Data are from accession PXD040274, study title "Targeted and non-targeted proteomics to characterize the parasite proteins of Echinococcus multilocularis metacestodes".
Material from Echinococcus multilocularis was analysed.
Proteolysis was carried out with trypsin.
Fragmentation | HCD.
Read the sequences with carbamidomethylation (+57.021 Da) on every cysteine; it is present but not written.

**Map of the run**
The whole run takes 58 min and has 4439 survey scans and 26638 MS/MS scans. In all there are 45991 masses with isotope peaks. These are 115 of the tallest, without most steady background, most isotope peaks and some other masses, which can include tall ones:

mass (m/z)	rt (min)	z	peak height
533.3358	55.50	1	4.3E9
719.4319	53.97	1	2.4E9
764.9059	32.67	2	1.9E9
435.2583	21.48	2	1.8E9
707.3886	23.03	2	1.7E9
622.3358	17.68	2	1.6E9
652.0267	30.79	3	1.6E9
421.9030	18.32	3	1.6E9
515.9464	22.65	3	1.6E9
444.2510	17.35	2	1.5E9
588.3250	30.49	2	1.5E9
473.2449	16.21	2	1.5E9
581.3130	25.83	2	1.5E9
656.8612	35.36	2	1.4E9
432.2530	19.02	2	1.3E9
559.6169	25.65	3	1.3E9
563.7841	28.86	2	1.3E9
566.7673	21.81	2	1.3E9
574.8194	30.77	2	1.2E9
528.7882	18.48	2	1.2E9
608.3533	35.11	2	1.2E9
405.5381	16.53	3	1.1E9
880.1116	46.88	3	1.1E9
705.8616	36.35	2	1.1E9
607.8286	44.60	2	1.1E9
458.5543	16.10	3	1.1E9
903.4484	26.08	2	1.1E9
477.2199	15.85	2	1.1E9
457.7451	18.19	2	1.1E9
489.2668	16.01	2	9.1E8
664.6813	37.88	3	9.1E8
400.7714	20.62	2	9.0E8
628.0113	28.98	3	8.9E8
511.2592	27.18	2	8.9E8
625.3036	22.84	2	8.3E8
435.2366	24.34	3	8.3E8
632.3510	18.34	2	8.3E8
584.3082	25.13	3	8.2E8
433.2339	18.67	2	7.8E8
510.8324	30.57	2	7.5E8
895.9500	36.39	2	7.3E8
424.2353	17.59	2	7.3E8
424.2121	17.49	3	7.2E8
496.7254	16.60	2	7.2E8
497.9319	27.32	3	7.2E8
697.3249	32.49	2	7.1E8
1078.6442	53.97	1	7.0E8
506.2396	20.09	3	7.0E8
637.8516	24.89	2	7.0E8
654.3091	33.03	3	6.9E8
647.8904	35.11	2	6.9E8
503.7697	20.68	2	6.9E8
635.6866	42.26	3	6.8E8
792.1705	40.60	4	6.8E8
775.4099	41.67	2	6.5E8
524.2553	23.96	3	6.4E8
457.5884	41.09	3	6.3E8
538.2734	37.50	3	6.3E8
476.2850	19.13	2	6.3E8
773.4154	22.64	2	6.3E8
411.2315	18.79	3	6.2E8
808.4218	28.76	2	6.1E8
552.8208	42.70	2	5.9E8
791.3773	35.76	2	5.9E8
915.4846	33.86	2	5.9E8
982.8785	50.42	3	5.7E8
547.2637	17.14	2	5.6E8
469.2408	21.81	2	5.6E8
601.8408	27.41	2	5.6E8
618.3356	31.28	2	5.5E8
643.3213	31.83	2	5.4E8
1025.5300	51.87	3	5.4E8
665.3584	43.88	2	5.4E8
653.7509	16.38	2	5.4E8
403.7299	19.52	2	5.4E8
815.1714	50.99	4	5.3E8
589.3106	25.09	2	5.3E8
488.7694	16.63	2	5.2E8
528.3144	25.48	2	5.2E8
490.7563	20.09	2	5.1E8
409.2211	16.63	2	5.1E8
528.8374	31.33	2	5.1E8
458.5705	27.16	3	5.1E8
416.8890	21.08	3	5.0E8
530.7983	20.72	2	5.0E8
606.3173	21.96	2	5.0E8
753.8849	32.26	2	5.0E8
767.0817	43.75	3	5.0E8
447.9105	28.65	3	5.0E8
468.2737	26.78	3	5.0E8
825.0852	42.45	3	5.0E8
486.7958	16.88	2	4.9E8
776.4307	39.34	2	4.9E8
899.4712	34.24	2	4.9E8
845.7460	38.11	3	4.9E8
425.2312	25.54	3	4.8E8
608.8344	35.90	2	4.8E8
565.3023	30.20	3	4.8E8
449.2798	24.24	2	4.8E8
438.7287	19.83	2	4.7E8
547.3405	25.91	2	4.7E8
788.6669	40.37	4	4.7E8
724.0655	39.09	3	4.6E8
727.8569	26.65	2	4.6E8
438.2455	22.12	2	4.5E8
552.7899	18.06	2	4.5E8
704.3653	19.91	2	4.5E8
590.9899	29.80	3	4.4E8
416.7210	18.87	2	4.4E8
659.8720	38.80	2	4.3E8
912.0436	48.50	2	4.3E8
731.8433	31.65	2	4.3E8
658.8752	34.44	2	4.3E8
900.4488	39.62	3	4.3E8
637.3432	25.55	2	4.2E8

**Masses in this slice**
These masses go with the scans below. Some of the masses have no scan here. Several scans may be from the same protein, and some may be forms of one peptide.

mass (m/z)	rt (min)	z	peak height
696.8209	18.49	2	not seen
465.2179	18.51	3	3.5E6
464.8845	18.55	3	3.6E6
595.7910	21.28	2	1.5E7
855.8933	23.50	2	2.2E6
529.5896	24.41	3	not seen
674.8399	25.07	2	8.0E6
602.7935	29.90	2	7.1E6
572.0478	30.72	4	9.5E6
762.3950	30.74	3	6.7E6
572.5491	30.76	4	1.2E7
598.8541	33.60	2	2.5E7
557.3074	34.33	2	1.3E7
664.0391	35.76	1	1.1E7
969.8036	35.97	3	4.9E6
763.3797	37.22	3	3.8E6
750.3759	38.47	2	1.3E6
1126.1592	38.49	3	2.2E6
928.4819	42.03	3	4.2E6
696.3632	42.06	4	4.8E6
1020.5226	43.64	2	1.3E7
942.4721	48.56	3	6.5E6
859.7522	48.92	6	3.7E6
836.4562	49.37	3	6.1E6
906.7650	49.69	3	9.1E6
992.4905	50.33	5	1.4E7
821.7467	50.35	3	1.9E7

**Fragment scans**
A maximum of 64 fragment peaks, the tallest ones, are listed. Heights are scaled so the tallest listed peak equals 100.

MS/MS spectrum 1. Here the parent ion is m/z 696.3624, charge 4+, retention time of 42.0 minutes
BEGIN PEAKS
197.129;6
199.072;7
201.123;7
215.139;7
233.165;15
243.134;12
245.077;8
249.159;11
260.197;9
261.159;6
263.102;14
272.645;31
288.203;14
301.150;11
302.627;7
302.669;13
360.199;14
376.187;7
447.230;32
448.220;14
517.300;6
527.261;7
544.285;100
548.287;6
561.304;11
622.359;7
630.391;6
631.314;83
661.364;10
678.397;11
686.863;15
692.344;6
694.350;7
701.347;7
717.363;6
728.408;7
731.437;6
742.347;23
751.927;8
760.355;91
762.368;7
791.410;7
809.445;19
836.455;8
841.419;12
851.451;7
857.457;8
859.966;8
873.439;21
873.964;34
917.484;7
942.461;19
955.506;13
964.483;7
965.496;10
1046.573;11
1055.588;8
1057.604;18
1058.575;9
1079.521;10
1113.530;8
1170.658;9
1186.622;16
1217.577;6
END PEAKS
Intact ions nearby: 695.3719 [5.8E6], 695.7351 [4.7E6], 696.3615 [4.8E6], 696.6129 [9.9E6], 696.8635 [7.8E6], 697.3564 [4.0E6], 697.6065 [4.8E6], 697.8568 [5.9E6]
Fragment matches:
- y4, 360.199
- y5 +S, 447.230
- y6 +P, 544.285
- y6(2+), 272.645
- y7 +S, 631.314
- y8 +E, 760.355
- y9 +I, 873.439
- b3 +GKD, 301.150
- b4 +F, 448.220
- b5 +I, 561.304
- b6 +M, 692.344
- b7 +V, 791.410
- b9 +VR, 1046.573
- b12(2+) +PVI, 678.397
- b13(2+) +F, 751.927
- b14(2+) +D, 809.445
- b15(2+) +E, 873.964
- b16(2+) +Y, 955.506
- y6-NH3, 527.261
- y8-H2O, 742.347
- int PV, 197.129
- int IE-CO, 215.139
- int FI-CO, 233.165
- int IE, 243.134
- int DE, 245.077
- int FI, 261.159
- int DF, 263.102
- int DFI, 376.187
- int PVIFDE, 701.347
Possible peptides:
1. GKDFIMVVRPVIFDEYIESPSGGAR | 0.99

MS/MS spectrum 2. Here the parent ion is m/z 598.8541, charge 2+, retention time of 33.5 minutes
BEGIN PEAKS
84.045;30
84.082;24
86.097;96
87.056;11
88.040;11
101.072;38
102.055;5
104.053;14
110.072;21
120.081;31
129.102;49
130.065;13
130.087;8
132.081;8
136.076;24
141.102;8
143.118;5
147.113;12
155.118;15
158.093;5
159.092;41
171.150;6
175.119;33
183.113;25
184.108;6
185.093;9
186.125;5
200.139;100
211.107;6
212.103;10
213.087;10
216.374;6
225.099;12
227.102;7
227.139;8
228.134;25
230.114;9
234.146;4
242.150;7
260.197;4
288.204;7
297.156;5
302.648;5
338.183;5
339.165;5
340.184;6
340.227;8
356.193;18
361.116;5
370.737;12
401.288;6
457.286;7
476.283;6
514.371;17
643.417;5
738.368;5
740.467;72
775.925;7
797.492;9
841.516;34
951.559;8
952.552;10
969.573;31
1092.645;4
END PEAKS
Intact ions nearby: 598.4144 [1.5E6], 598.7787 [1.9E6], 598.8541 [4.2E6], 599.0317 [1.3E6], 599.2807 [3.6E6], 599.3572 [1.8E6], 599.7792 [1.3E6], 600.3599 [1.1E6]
Fragment matches:
- y1 +R, 175.119
- y2 +I, 288.204
- y3 +L, 401.288
- y4 +L, 514.371
- y5 +E, 643.417
- y6 +P, 740.467
- y6(2+), 370.737
- y7 +T, 841.516
- y8 +Q, 969.573
- b2 +NL, 228.134
- b3 +Q, 356.193
- y1-NH3, 158.093
- y8-H2O, 951.559
- y8-NH3, 952.552
- y8-H2O(2+), 476.283
- b2-NH3, 211.107
- b3-H2O, 338.183
- b3-NH3, 339.165
- a1, 87.056
- a2, 200.139
- int QT-H2O, 212.103
- int PE, 227.102
- int QT, 230.114
- int LQ, 242.150
- int PEL, 340.184
- Imm-E-H2O, 84.045
- Imm-L/I, 86.097
- Imm-Q, 101.072
- Imm-E, 102.055
Possible peptides:
1. NLQTPELLIR | 0.99

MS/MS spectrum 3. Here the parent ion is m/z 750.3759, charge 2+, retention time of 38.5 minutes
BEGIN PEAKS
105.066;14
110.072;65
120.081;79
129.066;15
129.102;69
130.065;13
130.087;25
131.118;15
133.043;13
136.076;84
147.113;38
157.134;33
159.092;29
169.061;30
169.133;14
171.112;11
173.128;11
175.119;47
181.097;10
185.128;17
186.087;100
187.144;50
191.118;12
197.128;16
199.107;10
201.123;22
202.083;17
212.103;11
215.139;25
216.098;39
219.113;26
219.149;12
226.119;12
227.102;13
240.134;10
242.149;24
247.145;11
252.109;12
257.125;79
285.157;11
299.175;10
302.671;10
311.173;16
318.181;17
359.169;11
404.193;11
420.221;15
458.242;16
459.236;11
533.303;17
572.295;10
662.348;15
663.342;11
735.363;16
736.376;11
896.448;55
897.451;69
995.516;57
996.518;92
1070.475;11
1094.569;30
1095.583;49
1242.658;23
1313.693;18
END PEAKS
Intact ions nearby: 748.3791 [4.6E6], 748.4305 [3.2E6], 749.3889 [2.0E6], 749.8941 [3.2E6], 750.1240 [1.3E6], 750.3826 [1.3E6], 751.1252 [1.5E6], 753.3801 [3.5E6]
Fragment matches: none made
Possible peptides: unknown
Some peaks fit a peptide that may have been co-isolated: GQAFVVFSEISSAR [z=2] - y1 175.119, b2 186.087, b3 257.125, b4 404.193, y4 420.221, y5 533.303, y6 662.348, y8 896.448, y9 995.516

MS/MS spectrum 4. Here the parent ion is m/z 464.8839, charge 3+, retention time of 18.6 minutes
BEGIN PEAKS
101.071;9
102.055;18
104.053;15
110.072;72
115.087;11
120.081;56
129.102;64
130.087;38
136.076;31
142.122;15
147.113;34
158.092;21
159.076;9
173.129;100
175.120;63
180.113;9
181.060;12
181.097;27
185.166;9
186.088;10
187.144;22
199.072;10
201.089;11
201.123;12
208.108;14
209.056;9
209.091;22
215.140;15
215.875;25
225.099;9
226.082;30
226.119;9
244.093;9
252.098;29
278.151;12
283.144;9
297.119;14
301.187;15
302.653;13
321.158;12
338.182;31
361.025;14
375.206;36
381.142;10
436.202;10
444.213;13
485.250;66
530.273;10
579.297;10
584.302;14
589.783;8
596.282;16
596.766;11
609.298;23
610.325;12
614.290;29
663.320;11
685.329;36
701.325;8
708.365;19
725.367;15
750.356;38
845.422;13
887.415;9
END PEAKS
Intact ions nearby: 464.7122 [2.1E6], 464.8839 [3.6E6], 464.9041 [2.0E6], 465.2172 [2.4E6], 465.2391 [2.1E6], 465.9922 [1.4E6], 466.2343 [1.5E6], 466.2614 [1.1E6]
Fragment matches:
- y1 +R, 175.120
- y3 +TC, 436.202
- y5 +NL, 663.320
- y6 +S, 750.356
- y7 +H, 887.415
- y7(2+), 444.213
- y10(2+) +MSS, 596.766
- b2 +SI, 201.123
- y1-NH3, 158.092
- a2, 173.129
- Imm-M, 104.053
- Imm-H, 110.072
Possible peptides:
1. SIMSSHSNLTCR | 0.99

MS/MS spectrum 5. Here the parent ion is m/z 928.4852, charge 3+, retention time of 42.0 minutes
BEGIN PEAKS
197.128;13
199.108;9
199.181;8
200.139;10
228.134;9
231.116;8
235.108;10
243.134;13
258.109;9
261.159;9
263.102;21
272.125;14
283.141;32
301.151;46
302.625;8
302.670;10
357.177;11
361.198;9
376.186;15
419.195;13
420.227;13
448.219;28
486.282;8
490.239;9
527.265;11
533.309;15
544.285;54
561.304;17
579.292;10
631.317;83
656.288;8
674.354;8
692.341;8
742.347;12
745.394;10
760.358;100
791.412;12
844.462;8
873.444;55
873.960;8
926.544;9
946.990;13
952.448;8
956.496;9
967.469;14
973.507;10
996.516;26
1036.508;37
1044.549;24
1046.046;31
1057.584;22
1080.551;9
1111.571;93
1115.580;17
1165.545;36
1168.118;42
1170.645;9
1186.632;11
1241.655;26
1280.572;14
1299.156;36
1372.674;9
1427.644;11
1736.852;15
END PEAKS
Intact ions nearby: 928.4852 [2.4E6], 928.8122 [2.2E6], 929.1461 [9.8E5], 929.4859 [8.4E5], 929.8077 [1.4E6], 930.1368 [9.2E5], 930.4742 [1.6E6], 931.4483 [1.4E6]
Fragment matches:
- y6, 544.285
- y7 +S, 631.317
- y8 +E, 760.358
- y9 +I, 873.444
- y10 +Y, 1036.508
- y11 +E, 1165.545
- y12 +D, 1280.572
- y13 +F, 1427.644
- y16 +PVI, 1736.852
- y17(2+) +R, 946.990
- y18(2+) +V, 996.516
- y19(2+) +V, 1046.046
- y20(2+) +M, 1111.571
- y21(2+) +I, 1168.118
- y22(2+) +F, 1241.655
- y23(2+) +D, 1299.156
- b3 +GKD, 301.151
- b4 +F, 448.219
- b5 +I, 561.304
- b6 +M, 692.341
- b7 +V, 791.412
- b15(2+), 873.960
- y6-NH3, 527.265
- y8-H2O, 742.347
- b3-H2O, 283.141
- a4, 420.227
- a5, 533.309
- int PV, 197.128
- int MV, 231.116
- int DF-CO, 235.108
- int IE, 243.134
- int FI, 261.159
- int DF, 263.102
- int SPS, 272.125
- int DFI, 376.186
Possible peptides:
1. GKDFIMVVRPVIFDEYIESPSGGAR selected as M+1 | 0.99

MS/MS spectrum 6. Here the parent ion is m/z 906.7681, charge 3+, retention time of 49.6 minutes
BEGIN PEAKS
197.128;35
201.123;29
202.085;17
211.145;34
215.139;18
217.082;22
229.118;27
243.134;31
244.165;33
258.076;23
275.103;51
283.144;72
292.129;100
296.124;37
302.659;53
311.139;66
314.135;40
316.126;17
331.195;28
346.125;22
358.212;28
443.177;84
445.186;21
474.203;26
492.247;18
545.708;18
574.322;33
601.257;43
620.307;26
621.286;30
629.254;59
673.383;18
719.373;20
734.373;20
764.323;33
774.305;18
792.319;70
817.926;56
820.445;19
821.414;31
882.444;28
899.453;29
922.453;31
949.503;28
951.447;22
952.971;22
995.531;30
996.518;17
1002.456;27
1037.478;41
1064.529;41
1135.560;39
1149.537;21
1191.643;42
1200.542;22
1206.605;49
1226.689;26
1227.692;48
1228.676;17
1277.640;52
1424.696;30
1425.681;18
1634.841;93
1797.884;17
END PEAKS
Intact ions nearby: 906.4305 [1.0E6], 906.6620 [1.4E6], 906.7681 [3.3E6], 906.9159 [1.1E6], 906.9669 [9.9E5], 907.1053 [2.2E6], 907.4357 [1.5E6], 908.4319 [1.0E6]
Fragment matches:
- y2 +PK, 244.165
- y3 +S, 331.195
- y5 +KD, 574.322
- y6 +V, 673.383
- y7 +F, 820.445
- y8 +E, 949.503
- y9 +D, 1064.529
- y10 +A, 1135.560
- y11 +A, 1206.605
- y12 +A, 1277.640
- y13 +F, 1424.696
- y15 +PL, 1634.841
- y15(2+), 817.926
- y16 +Y, 1797.884
- y16(2+), 899.453
- b2 +YQ, 292.129
- b2-NH3, 275.103
- int PSE-H2O, 296.124
- int PSE, 314.135
- int SEE, 346.125
- int PLF, 358.212
- int PSEE, 443.177
- int PSEEW, 629.254
- int PSEEWY, 792.319
Possible peptides:
1. YQPSEEWYPLFAAADEFVKDSPK selected as M+1 | 0.99

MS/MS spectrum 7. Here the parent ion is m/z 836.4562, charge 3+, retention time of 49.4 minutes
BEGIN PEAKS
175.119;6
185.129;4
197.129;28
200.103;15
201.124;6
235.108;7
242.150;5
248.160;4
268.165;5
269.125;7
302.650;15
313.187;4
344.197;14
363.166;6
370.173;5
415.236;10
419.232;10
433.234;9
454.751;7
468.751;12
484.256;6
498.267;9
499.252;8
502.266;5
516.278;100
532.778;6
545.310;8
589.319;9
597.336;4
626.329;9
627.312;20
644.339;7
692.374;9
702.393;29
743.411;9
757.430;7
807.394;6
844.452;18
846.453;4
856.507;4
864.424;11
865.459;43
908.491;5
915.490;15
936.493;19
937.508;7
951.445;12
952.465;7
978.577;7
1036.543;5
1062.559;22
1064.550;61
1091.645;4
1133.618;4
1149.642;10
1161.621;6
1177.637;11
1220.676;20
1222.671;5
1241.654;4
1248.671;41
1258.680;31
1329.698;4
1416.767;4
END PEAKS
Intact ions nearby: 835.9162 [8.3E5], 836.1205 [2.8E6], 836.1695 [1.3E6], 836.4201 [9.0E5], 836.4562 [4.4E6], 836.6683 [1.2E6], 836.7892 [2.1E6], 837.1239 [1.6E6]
Fragment matches: none made
Possible peptides: no confident match

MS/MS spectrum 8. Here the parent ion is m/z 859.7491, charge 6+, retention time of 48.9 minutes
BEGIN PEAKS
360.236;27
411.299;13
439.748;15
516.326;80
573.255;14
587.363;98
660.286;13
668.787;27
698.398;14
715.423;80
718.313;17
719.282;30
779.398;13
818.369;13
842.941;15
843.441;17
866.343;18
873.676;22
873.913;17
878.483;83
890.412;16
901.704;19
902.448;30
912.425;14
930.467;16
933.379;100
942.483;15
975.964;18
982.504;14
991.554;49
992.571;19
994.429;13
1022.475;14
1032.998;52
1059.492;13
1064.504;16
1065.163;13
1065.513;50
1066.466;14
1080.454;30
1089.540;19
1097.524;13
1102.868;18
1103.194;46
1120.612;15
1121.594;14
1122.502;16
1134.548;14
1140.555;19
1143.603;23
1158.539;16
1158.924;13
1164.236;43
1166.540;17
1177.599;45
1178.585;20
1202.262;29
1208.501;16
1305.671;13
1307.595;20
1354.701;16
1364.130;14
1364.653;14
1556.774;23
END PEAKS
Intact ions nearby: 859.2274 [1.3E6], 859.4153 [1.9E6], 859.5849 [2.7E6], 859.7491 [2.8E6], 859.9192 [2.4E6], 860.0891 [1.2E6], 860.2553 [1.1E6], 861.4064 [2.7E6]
Fragment matches: none made
Possible peptides: not identified

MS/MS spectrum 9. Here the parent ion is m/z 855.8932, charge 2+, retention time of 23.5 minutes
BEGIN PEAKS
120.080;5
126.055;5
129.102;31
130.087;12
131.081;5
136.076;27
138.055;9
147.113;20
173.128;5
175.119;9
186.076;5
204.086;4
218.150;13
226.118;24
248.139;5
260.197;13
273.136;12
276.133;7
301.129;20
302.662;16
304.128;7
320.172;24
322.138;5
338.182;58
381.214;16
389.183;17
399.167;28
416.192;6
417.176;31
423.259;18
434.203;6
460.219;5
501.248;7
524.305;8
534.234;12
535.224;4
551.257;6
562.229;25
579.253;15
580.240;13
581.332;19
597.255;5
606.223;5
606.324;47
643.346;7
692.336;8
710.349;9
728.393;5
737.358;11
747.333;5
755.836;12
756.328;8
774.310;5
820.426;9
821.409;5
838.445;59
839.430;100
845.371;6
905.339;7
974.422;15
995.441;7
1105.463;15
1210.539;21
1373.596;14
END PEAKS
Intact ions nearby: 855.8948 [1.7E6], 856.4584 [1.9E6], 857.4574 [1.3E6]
Fragment matches:
- y1 +K, 147.113
- y2 +A, 218.150
- y3 +Y, 381.214
- y5 +PQ, 606.324
- y6 +M, 737.358
- y8 +EE, 995.441
- y10 +SQ, 1210.539
- y11 +Y, 1373.596
- y12(2+) +H, 755.836
- b3 +SLH, 338.182
- b4 +Y, 501.248
- b7 +SQE, 845.371
- b8 +E, 974.422
- b9 +M, 1105.463
- y1-H2O, 129.102
- y1-NH3, 130.087
- y10-NH3(2+), 597.255
- b3-H2O, 320.172
- a2, 173.128
- int PQY, 389.183
- int PQYA, 460.219
- Imm-Y, 136.076
Possible peptides:
1. SLHYSQEEMPQYAK | 0.99

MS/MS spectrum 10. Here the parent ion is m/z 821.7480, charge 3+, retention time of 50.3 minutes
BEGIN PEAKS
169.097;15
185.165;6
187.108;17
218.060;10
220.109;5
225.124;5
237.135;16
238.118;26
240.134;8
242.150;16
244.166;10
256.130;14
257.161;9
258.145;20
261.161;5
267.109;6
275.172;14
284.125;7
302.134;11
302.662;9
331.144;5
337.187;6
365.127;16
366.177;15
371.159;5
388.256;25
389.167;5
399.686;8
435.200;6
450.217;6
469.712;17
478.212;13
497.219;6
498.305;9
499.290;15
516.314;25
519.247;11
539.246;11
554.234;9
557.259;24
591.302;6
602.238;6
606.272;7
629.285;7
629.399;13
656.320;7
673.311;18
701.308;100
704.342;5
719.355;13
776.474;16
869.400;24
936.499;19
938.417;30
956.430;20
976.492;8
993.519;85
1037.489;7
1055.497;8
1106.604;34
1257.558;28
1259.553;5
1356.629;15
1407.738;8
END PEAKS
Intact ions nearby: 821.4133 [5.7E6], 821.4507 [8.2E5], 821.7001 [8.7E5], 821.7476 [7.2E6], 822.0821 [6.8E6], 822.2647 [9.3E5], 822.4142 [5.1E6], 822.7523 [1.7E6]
Fragment matches:
- y2 +QK, 275.172
- y3 +L, 388.256
- y4 +Q, 516.314
- y5 +L, 629.399
- y6 +F, 776.474
- y7 +C, 936.499
- y8 +G, 993.519
- y9 +I, 1106.604
- y12 +SDV, 1407.738
- b2 +VH, 237.135
- b3 +E, 366.177
- b4 +M, 497.219
- b5 +G, 554.234
- b6 +F, 701.308
- b7(2+) +P, 399.686
- b8 +A, 869.400
- b8(2+), 435.200
- b9 +S, 956.430
- b10 +V, 1055.497
- b12 +SD, 1257.558
- b12(2+), 629.285
- b13 +V, 1356.629
- y2-H2O, 257.161
- y2-NH3, 258.145
- y4-H2O, 498.305
- y4-NH3, 499.290
- y8-NH3, 976.492
- b9-H2O, 938.417
- b9-H2O(2+), 469.712
- b10-H2O, 1037.489
- b10-H2O(2+), 519.247
- a6, 673.311
- int PA, 169.097
- int SV, 187.108
- int GC, 218.060
- int PAS-H2O, 238.118
- int LQ, 242.150
- int PAS, 256.130
- int FL, 261.161
- int HE, 267.109
- int VSD-H2O, 284.125
- int VSD, 302.134
- int IGC, 331.144
- int GCF, 365.127
- int SVSD, 389.167
- int IGCF, 478.212
- int PASVSD, 557.259
Possible peptides:
1. VHEMGFPASVSDVIGCFLQLQK selected as M+1 | 0.99

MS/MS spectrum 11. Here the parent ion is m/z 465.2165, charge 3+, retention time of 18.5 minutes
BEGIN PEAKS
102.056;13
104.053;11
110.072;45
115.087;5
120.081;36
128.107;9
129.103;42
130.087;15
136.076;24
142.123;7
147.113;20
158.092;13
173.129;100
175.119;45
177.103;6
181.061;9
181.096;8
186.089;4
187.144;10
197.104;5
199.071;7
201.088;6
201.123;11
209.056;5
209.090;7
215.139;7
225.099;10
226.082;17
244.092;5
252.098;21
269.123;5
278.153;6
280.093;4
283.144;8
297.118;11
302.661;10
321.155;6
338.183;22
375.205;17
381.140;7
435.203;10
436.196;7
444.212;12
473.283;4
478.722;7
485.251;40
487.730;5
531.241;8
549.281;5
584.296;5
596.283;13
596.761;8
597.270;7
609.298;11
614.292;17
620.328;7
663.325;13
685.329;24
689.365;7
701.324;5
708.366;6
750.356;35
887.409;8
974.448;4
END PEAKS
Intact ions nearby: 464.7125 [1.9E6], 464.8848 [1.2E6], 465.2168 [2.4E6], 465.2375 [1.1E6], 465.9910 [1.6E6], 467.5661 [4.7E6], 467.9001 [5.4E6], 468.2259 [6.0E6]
Fragment matches:
- y1 +R, 175.119
- y3 +TC, 436.196
- y4 +L, 549.281
- y5 +N, 663.325
- y6 +S, 750.356
- y7 +H, 887.409
- y7(2+), 444.212
- y8 +S, 974.448
- y8(2+), 487.730
- y9(2+) +S, 531.241
- y10(2+) +M, 596.761
- b2 +SI, 201.123
- y1-NH3, 158.092
- y7-H2O(2+), 435.203
- y8-H2O(2+), 478.722
- a2, 173.129
- Imm-M, 104.053
- Imm-H, 110.072
Possible peptides:
1. SIMSSHSNLTCR selected as M+1 | 0.99

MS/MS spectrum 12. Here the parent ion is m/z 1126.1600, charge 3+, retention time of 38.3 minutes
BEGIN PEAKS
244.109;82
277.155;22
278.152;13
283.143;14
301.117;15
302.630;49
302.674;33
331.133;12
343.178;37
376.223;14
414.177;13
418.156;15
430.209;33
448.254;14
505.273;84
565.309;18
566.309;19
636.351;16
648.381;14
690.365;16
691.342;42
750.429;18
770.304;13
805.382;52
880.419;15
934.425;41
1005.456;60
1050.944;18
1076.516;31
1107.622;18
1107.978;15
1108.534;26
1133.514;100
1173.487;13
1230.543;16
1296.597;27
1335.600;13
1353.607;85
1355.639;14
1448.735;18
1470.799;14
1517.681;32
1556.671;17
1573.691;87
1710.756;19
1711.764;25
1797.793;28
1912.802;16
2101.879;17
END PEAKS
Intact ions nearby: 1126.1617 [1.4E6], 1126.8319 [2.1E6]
Fragment matches:
- y4, 448.254
- y5 +G, 505.273
- y7 +GE, 691.342
- y8 +N, 805.382
- y9 +E, 934.425
- y10 +A, 1005.456
- y11 +A, 1076.516
- y12 +G, 1133.514
- y13 +Y, 1296.597
- y14 +G, 1353.607
- y16 +GY, 1573.691
- y17 +H, 1710.756
- y18 +S, 1797.793
- y19 +D, 1912.802
- y21(2+) +GM, 1050.944
- b3 +VGW, 343.178
- b4 +S, 430.209
- y14-H2O, 1335.600
- y16-NH3, 1556.671
- int GW, 244.109
- int NDA, 301.117
- int STND, 418.156
- y17 13C, 1711.764
Possible peptides:
1. VGWSTNDASLMLGMDSHGYGYGAAENGEGSSVR selected as M+1 | 0.95

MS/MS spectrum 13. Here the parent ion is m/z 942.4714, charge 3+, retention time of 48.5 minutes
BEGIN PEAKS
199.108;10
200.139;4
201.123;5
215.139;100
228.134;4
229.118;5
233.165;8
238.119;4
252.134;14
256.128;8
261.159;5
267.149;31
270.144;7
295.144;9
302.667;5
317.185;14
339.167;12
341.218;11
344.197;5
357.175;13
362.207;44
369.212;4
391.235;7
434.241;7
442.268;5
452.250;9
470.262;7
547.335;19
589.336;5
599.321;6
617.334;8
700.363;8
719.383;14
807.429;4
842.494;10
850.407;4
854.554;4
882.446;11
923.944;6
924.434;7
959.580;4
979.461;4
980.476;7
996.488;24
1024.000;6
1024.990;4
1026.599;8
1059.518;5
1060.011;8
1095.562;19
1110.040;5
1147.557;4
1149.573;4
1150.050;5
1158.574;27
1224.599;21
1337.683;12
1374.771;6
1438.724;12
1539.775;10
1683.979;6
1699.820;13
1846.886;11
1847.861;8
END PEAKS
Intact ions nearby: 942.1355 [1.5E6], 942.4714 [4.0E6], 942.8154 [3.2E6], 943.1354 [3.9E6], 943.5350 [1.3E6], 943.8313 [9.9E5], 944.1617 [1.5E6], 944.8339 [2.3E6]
Fragment matches:
- y3 +PFK, 391.235
- y4 +R, 547.335
- y6 +GD, 719.383
- y7 +Y, 882.446
- y8 +N, 996.488
- y9 +V, 1095.562
- y10 +E, 1224.599
- y11 +L, 1337.683
- y12 +T, 1438.724
- y13 +T, 1539.775
- y14 +C, 1699.820
- y14(2+), 850.407
- y15 +F, 1846.886
- y15(2+), 923.944
- y16(2+) +L, 980.476
- y17(2+) +S, 1024.000
- y18(2+) +A, 1059.518
- y19(2+) +T, 1110.040
- y20(2+) +P, 1158.574
- b2 +TI, 215.139
- b3 +F, 362.207
- y8-NH3, 979.461
- y20-H2O(2+), 1149.573
- y20-NH3(2+), 1150.050
- b3-H2O, 344.197
- int PT, 199.108
- int SL, 201.123
- int EV, 229.118
- int IF-CO, 233.165
- int PTA-H2O, 252.134
- int IF, 261.159
- int FF-CO, 267.149
- int PTA, 270.144
- int FF, 295.144
- int PTAS, 357.175
- int PTASL, 470.262
- y18(2+) 13C, 1060.011
Possible peptides:
1. TIFFPTASLFCTTLEVNYGDRPFK selected as M+1 | 0.99

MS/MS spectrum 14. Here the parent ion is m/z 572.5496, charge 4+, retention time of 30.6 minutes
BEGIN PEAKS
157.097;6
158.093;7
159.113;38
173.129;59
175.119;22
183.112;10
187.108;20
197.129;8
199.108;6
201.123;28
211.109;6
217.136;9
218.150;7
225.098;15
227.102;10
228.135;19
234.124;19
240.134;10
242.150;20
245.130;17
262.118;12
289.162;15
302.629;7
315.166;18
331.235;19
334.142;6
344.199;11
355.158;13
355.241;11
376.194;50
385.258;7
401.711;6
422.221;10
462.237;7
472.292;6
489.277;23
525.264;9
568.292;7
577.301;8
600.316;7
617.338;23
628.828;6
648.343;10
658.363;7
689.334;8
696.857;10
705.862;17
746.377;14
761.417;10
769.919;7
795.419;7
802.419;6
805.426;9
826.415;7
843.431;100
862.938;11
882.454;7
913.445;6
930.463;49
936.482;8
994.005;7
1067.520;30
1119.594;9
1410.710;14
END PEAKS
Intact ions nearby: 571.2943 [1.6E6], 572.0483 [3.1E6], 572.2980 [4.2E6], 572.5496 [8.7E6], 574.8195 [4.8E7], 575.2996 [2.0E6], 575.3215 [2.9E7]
Fragment matches:
- y1 +R, 175.119
- y3 +GG, 289.162
- y4 +S, 376.194
- y5 +I, 489.277
- y6 +Q, 617.338
- y7 +E, 746.377
- y8 +P, 843.431
- y8(2+), 422.221
- y9 +S, 930.463
- y10 +H, 1067.520
- y13 +PFV, 1410.710
- y13(2+), 705.862
- y14(2+) +K, 769.919
- y16(2+) +GE, 862.938
- y17(2+) +F, 936.482
- b2 +VS, 187.108
- b10, 1119.594
- y1-NH3, 158.093
- y8-NH3, 826.415
- y9-NH3, 913.445
- y10-H2O(2+), 525.264
- y13-H2O(2+), 696.857
- b6-H2O, 600.316
- a2, 159.113
- int SL-CO, 173.129
- int SL-H2O, 183.112
- int PE-CO, 199.108
- int SL, 201.123
- int PF-CO, 217.136
- int HS, 225.098
- int PE, 227.102
- int LN, 228.135
- int NF-CO, 234.124
- int QI, 242.150
- int PF, 245.130
- int NF, 262.118
- int SLN, 315.166
- int FGE, 334.142
- int PFV, 344.199
- int SLNF, 462.237
- int KPFV, 472.292
- int PFVHS, 568.292
Possible peptides:
1. VSLNFGEKPFVHSPEQISGGR selected as M+2 | 0.98

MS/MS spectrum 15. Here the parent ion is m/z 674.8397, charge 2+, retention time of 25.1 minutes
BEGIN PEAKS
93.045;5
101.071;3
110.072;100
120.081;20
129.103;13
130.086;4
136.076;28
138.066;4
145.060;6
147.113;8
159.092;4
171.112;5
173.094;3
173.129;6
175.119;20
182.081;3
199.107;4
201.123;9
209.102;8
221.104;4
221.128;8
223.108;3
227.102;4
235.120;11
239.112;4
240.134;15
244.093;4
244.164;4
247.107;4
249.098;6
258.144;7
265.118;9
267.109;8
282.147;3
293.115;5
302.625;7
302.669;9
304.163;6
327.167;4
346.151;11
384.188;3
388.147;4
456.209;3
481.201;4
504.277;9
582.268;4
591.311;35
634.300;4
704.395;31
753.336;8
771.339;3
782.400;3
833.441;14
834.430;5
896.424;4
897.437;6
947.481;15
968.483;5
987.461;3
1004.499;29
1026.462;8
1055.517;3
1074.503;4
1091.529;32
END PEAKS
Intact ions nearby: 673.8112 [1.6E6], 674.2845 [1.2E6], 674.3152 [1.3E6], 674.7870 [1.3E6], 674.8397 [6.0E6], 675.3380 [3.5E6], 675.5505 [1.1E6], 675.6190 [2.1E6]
Fragment matches:
- y1 +R, 175.119
- y2 +E, 304.163
- y4 +SI, 504.277
- y5 +S, 591.311
- y6 +I, 704.395
- y7 +E, 833.441
- y8 +N, 947.481
- y9 +G, 1004.499
- y10 +S, 1091.529
- b2 +GS, 145.060
- b3 +L, 258.144
- y9-NH3, 987.461
- y10-NH3, 1074.503
- b3-H2O, 240.134
- b4-H2O, 327.167
- b5-H2O, 384.188
- int SGNE, 388.147
Possible peptides:
1. GSLSGNEISSIER | 0.99

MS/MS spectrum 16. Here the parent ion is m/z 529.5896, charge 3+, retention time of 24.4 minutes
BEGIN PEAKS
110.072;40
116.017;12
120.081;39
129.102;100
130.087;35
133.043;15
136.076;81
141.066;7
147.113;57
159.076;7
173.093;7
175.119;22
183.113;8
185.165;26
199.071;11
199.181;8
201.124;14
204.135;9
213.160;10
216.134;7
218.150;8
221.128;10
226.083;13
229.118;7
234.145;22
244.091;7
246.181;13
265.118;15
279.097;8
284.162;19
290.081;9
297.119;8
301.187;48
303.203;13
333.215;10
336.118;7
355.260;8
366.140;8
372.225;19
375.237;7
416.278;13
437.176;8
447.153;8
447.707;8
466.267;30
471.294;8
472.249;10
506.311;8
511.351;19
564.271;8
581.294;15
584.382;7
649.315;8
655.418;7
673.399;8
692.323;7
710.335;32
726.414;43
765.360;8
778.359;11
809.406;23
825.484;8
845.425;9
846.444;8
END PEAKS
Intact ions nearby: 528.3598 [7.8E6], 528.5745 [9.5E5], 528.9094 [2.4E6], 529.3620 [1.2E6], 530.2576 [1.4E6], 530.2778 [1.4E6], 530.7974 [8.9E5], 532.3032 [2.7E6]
Fragment matches:
- y1 +K, 147.113
- y2 +V, 246.181
- y3 +G, 303.203
- y4 +Y, 466.267
- y5 +D, 581.294
- y6 +E, 710.335
- y7 +V, 809.406
- b3 +KVF, 375.237
- b5 +NC, 649.315
- b6 +E, 778.359
- y1-H2O, 129.102
- y1-NH3, 130.087
- y5-NH3, 564.271
- y6-H2O, 692.323
- int DYG, 336.118
- Imm-F, 120.081
- Imm-C(cam), 133.043
- Imm-Y, 136.076
Possible peptides:
1. KVFNCEVEDYGVK | 0.99

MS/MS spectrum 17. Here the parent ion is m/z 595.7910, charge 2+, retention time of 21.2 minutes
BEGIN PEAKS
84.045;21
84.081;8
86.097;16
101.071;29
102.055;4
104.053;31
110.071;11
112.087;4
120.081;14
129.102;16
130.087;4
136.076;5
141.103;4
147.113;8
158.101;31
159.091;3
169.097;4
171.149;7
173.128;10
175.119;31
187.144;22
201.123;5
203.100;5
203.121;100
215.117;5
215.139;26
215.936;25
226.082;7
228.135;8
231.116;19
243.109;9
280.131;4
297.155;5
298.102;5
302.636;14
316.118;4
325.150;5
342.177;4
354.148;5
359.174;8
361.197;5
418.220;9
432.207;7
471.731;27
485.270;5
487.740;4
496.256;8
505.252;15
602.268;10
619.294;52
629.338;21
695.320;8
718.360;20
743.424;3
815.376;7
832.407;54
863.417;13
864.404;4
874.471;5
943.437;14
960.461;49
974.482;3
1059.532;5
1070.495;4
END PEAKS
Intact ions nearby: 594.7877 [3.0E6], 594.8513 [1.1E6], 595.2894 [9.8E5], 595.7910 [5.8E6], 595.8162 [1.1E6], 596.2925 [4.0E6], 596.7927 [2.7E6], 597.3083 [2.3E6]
Fragment matches:
- y1 +R, 175.119
- y2 +W, 361.197
- y3 +G, 418.220
- y4 +S, 505.252
- y5 +N, 619.294
- y6 +V, 718.360
- y7 +N, 832.407
- y8 +Q, 960.461
- y9 +V, 1059.532
- b2 +MV, 231.116
- b3 +Q, 359.174
- y5-NH3, 602.268
- y7-NH3, 815.376
- y8-NH3, 943.437
- y8-H2O(2+), 471.731
- a2, 203.121
- int VQ, 228.135
- int QN, 243.109
- int VQN, 342.177
- Imm-Q-NH3, 84.045
- Imm-Q, 101.071
- Imm-M, 104.053
- Imm-R-NH3, 112.087
- Imm-W, 159.091
Possible peptides:
1. MVQNVNSGWR | 0.99

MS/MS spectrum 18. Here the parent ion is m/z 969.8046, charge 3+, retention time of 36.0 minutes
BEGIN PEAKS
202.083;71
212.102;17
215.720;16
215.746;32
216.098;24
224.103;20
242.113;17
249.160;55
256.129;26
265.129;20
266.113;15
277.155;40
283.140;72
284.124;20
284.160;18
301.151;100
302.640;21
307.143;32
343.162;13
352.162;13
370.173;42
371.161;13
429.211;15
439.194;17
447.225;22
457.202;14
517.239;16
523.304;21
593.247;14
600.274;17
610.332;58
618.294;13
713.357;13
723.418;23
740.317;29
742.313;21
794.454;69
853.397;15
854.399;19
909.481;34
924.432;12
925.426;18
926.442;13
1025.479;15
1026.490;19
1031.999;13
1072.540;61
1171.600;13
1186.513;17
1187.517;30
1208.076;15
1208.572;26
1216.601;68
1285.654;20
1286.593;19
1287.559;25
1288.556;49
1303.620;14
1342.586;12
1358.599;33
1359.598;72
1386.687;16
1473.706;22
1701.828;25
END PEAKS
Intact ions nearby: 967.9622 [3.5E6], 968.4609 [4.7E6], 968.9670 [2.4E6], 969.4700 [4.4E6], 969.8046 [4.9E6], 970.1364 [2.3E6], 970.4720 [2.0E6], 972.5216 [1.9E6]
Fragment matches:
- y4, 523.304
- y5 +S, 610.332
- y6 +I, 723.418
- y7 +A, 794.454
- y8 +D, 909.481
- y9 +Y, 1072.540
- y10 +V, 1171.600
- y11 +N, 1285.654
- y12 +T, 1386.687
- y13 +S, 1473.706
- y15 +NN, 1701.828
- y18(2+) +FTI, 1031.999
- y22(2+), 1216.601
- y24(2+) +SS, 1303.620
- b2 +NS, 202.083
- b3 +V, 301.151
- y22-NH3(2+), 1208.076
- b3-H2O, 283.140
- b3-NH3, 284.124
- b4-H2O, 370.173
- b4-NH3, 371.161
- b5-H2O, 457.202
- int SQ, 216.098
- int SPG-H2O, 224.103
- int SPG, 242.113
- int INNS, 429.211
- int PGSQF, 517.239
- y22-NH3(2+) 13C, 1208.572
Possible peptides:
1. NSVSSPGSQFTINNSTNVYDAISGYRK selected as M+1 | 0.99

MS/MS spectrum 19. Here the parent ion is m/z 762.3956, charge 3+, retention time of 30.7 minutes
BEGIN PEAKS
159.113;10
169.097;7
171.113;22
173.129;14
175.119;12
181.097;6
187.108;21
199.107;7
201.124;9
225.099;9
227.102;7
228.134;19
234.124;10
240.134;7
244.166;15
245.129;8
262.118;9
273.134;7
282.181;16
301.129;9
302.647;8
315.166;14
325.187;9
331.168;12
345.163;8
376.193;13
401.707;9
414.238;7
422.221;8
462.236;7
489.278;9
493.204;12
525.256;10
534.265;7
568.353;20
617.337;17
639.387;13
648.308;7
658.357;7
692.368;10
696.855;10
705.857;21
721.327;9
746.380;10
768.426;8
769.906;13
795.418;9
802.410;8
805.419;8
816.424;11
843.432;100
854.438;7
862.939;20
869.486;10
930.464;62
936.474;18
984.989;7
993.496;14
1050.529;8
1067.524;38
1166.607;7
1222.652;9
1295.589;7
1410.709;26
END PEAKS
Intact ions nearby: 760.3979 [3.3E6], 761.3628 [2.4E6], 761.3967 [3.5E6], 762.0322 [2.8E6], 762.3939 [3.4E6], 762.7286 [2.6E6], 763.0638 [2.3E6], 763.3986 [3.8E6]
Fragment matches:
- y1 +R, 175.119
- y4 +SGG, 376.193
- y5 +I, 489.278
- y6 +Q, 617.337
- y7 +E, 746.380
- y8 +P, 843.432
- y8(2+), 422.221
- y9 +S, 930.464
- y10 +H, 1067.524
- y10(2+), 534.265
- y13 +PFV, 1410.709
- y13(2+), 705.857
- y14(2+) +K, 769.906
- y16(2+) +GE, 862.939
- y17(2+) +F, 936.474
- y18(2+) +N, 993.496
- b2 +VS, 187.108
- b4 +LN, 414.238
- y10-H2O(2+), 525.256
- y13-H2O(2+), 696.855
- y18-NH3(2+), 984.989
- b2-H2O, 169.097
- b3-H2O, 282.181
- a2, 159.113
- int SL-CO, 173.129
- int PE-CO, 199.107
- int SL, 201.124
- int HS, 225.099
- int PE, 227.102
- int LN, 228.134
- int NF-CO, 234.124
- int PF, 245.129
- int NF, 262.118
- int SLN, 315.166
- int SLNF, 462.236
Possible peptides:
1. VSLNFGEKPFVHSPEQISGGR | 0.99

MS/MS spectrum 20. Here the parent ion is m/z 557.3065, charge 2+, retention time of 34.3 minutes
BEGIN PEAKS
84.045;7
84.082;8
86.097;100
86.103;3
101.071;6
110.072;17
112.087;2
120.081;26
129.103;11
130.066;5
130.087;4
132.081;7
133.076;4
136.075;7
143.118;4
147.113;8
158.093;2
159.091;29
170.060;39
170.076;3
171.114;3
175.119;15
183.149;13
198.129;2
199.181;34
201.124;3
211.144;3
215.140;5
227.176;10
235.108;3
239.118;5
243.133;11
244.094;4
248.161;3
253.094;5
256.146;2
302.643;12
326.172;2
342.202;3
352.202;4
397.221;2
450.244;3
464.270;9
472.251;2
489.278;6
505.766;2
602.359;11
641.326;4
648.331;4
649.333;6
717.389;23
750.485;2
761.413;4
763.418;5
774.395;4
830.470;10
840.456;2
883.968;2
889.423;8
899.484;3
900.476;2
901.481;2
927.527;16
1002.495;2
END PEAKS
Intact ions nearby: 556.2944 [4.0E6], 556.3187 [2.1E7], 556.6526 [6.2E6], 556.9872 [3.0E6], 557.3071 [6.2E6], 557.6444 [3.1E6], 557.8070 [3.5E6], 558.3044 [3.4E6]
Fragment matches:
- y1 +R, 175.119
- y4 +NTV, 489.278
- y5 +I, 602.359
- y6 +D, 717.389
- y7 +I, 830.470
- y8 +P, 927.527
- y8(2+), 464.270
- b3 +WPI, 397.221
- y1-NH3, 158.093
- y4-NH3, 472.251
- a2, 256.146
- int PI-CO, 183.149
- int TV, 201.124
- int PI, 211.144
- int PID, 326.172
- int IDI, 342.202
- Imm-L/I, 86.097
- Imm-R-NH3, 112.087
- Imm-W, 159.091
Possible peptides:
1. WPIDINTVR | 0.99

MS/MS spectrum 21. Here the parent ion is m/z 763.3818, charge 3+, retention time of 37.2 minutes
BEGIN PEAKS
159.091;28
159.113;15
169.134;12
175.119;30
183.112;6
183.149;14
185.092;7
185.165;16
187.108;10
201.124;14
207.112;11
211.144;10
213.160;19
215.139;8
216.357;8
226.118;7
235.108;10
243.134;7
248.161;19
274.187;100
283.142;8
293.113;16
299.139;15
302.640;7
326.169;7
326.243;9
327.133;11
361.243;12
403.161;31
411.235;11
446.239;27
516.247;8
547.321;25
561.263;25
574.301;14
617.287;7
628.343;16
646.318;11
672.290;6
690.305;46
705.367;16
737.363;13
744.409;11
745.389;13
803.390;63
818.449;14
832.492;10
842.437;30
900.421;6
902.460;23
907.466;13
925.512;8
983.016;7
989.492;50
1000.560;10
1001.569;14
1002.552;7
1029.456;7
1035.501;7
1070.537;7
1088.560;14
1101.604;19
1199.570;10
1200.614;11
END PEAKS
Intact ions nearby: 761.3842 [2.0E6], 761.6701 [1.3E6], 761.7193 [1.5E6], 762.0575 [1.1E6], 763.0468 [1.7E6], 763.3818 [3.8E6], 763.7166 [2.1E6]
Fragment matches:
- y1 +R, 175.119
- y2 +V, 274.187
- y4 +GD, 446.239
- y5 +D, 561.263
- y6 +E, 690.305
- y7 +L, 803.390
- y8 +V, 902.460
- y9 +S, 989.492
- y10 +V, 1088.560
- b8, 744.409
- b9 +Y, 907.466
- b10 +Y, 1070.537
- b11 +E, 1199.570
- y6-H2O, 672.290
- int VS-CO, 159.113
- int VL-CO, 185.165
- int VS, 187.108
- int AY-CO, 207.112
- int VL, 213.160
- int LE-CO, 215.139
- int PGA, 226.118
- int AY, 235.108
- int LE, 243.134
- int GPGA, 283.142
- int YE, 293.113
- int YY-CO, 299.139
- int YY, 327.133
Possible peptides:
1. GIKGPGAYYYEVSVLEDGDVR selected as M+1 | 0.99

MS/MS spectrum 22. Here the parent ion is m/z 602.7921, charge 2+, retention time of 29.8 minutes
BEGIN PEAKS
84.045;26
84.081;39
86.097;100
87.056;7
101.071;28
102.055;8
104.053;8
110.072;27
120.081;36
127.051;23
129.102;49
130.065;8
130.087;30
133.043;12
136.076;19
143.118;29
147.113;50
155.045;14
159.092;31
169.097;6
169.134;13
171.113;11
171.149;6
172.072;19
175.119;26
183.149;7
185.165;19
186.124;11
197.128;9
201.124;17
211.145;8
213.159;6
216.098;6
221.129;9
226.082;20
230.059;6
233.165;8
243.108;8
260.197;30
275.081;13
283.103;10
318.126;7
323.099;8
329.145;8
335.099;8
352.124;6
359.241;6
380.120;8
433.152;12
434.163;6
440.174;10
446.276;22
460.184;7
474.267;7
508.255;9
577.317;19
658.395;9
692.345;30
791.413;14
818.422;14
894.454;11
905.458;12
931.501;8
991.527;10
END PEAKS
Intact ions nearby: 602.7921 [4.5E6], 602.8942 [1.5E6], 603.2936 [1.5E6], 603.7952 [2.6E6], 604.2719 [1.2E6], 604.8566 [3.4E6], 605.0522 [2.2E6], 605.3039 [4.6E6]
Fragment matches:
- y1 +K, 147.113
- y2 +L, 260.197
- y3 +W, 446.276
- y4 +M, 577.317
- y5 +D, 692.345
- y6 +V, 791.413
- y7 +N, 905.458
- b2 +GN, 172.072
- y1-H2O, 129.102
- y1-NH3, 130.087
- y8-H2O(2+), 508.255
- b2-NH3, 155.045
- b3-NH3, 283.103
- int NVD, 329.145
- int DMW, 433.152
- int NVDM, 460.184
- Imm-Q-NH3, 84.045
- Imm-K-NH3, 84.081
- Imm-L/I, 86.097
- Imm-N, 87.056
- Imm-Q, 101.071
- Imm-M, 104.053
- Imm-W, 159.092
Possible peptides:
1. GNQNVDMWLK | 0.99

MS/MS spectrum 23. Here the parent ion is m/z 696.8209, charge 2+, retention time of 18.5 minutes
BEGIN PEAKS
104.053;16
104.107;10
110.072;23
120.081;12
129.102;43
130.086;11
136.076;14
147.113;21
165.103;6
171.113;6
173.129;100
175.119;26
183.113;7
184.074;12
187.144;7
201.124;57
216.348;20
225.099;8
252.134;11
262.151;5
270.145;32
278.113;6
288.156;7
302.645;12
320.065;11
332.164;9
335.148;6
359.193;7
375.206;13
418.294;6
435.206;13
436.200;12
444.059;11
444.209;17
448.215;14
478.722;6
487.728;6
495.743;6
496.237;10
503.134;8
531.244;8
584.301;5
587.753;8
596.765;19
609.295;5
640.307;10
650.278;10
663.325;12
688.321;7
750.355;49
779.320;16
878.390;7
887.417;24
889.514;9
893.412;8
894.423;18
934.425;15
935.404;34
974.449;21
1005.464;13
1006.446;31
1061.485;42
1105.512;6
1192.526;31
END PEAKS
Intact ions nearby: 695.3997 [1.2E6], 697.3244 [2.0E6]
Same neutral mass as scan 4, in a different charge state and at about the same time. Shared peaks include scan 4's b2, y1, y3, y5, y6, y7, y7(2+) and y10(2+).
Fragment matches:
- y1 +R, 175.119
- y2 +C, 335.148
- y3 +T, 436.200
- y5 +NL, 663.325
- y6 +S, 750.355
- y7 +H, 887.417
- y7(2+), 444.209
- y8 +S, 974.449
- y8(2+), 487.728
- y9 +S, 1061.485
- y9(2+), 531.244
- y10 +M, 1192.526
- y10(2+), 596.765
- b2 +SI, 201.124
- b3 +M, 332.164
- y7-H2O(2+), 435.206
- y8-H2O(2+), 478.722
- y10-H2O(2+), 587.753
- b2-H2O, 183.113
- a2, 173.129
- int SH, 225.099
- Imm-M, 104.053
- Imm-H, 110.072
Possible peptides:
1. SIMSSHSNLTCR | 0.99

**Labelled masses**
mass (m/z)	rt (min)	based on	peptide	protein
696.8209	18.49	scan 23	SIMSSHSNLTCR	Translation initiation factor eIF2B subunit gamma (A0A068YA91)
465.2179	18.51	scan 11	SIMSSHSNLTCR selected as M+1	Translation initiation factor eIF2B subunit gamma (A0A068YA91)
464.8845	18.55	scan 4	SIMSSHSNLTCR	Translation initiation factor eIF2B subunit gamma (A0A068YA91)
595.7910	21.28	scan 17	MVQNVNSGWR	SPRY domain containing protein (A0A068XYB7)
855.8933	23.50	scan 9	SLHYSQEEMPQYAK	Translation initiation factor eIF2B subunit gamma (A0A068YA91)
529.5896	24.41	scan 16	KVFNCEVEDYGVK	SPRY domain containing protein (A0A068XYB7)
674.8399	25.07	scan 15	GSLSGNEISSIER	SPRY domain containing protein (A0A068XYB7)
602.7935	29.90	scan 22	GNQNVDMWLK	SPRY domain containing protein (A0A068XYB7)
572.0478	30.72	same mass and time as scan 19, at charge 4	VSLNFGEKPFVHSPEQISGGR	SPRY domain containing protein (A0A068XYB7)
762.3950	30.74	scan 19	VSLNFGEKPFVHSPEQISGGR	SPRY domain containing protein (A0A068XYB7)
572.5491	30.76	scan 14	VSLNFGEKPFVHSPEQISGGR selected as M+2	SPRY domain containing protein (A0A068XYB7)
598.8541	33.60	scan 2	NLQTPELLIR	SPRY domain containing protein (A0A068XYB7)
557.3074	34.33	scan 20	WPIDINTVR	SPRY domain containing protein (A0A068XYB7)
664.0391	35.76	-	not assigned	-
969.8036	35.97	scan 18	NSVSSPGSQFTINNSTNVYDAISGYRK selected as M+1	SPRY domain containing protein (A0A068XYB7)
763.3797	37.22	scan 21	GIKGPGAYYYEVSVLEDGDVR selected as M+1	SPRY domain containing protein (A0A068XYB7)
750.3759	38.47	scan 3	not assigned	-
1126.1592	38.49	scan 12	VGWSTNDASLMLGMDSHGYGYGAAENGEGSSVR selected as M+1	SPRY domain containing protein (A0A068XYB7)
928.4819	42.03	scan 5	GKDFIMVVRPVIFDEYIESPSGGAR selected as M+1	SPRY domain containing protein (A0A068XYB7)
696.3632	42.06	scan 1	GKDFIMVVRPVIFDEYIESPSGGAR	SPRY domain containing protein (A0A068XYB7)
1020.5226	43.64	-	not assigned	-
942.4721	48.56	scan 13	TIFFPTASLFCTTLEVNYGDRPFK selected as M+1	SPRY domain containing protein (A0A068XYB7)
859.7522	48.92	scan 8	not assigned	-
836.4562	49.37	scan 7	not assigned	-
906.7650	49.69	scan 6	YQPSEEWYPLFAAADEFVKDSPK selected as M+1	SPRY domain containing protein (A0A068XYB7)
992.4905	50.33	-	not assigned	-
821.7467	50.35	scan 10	VHEMGFPASVSDVIGCFLQLQK selected as M+1	SPRY domain containing protein (A0A068XYB7)

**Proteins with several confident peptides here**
- Scans 1, 2, 5, 6, 10, 12, 13, 14, 15, 16, 17, 18, 19, 20, 21 and 22: 14 peptides of SPRY domain containing protein (EmuJ_000446700, A0A068XYB7). These scans cover residues 42-68, 128-137, 231-240, 318-342, 352-364, 621-674, 687-708, 759-779, 793-802, 891-903 and 946-1001 of its 1223 residues.
- Scans 4, 9, 11 and 23: 2 peptides of Translation initiation factor eIF2B subunit gamma (A0A068YA91). These scans cover residues 182-193 and 252-265 of its 425 residues.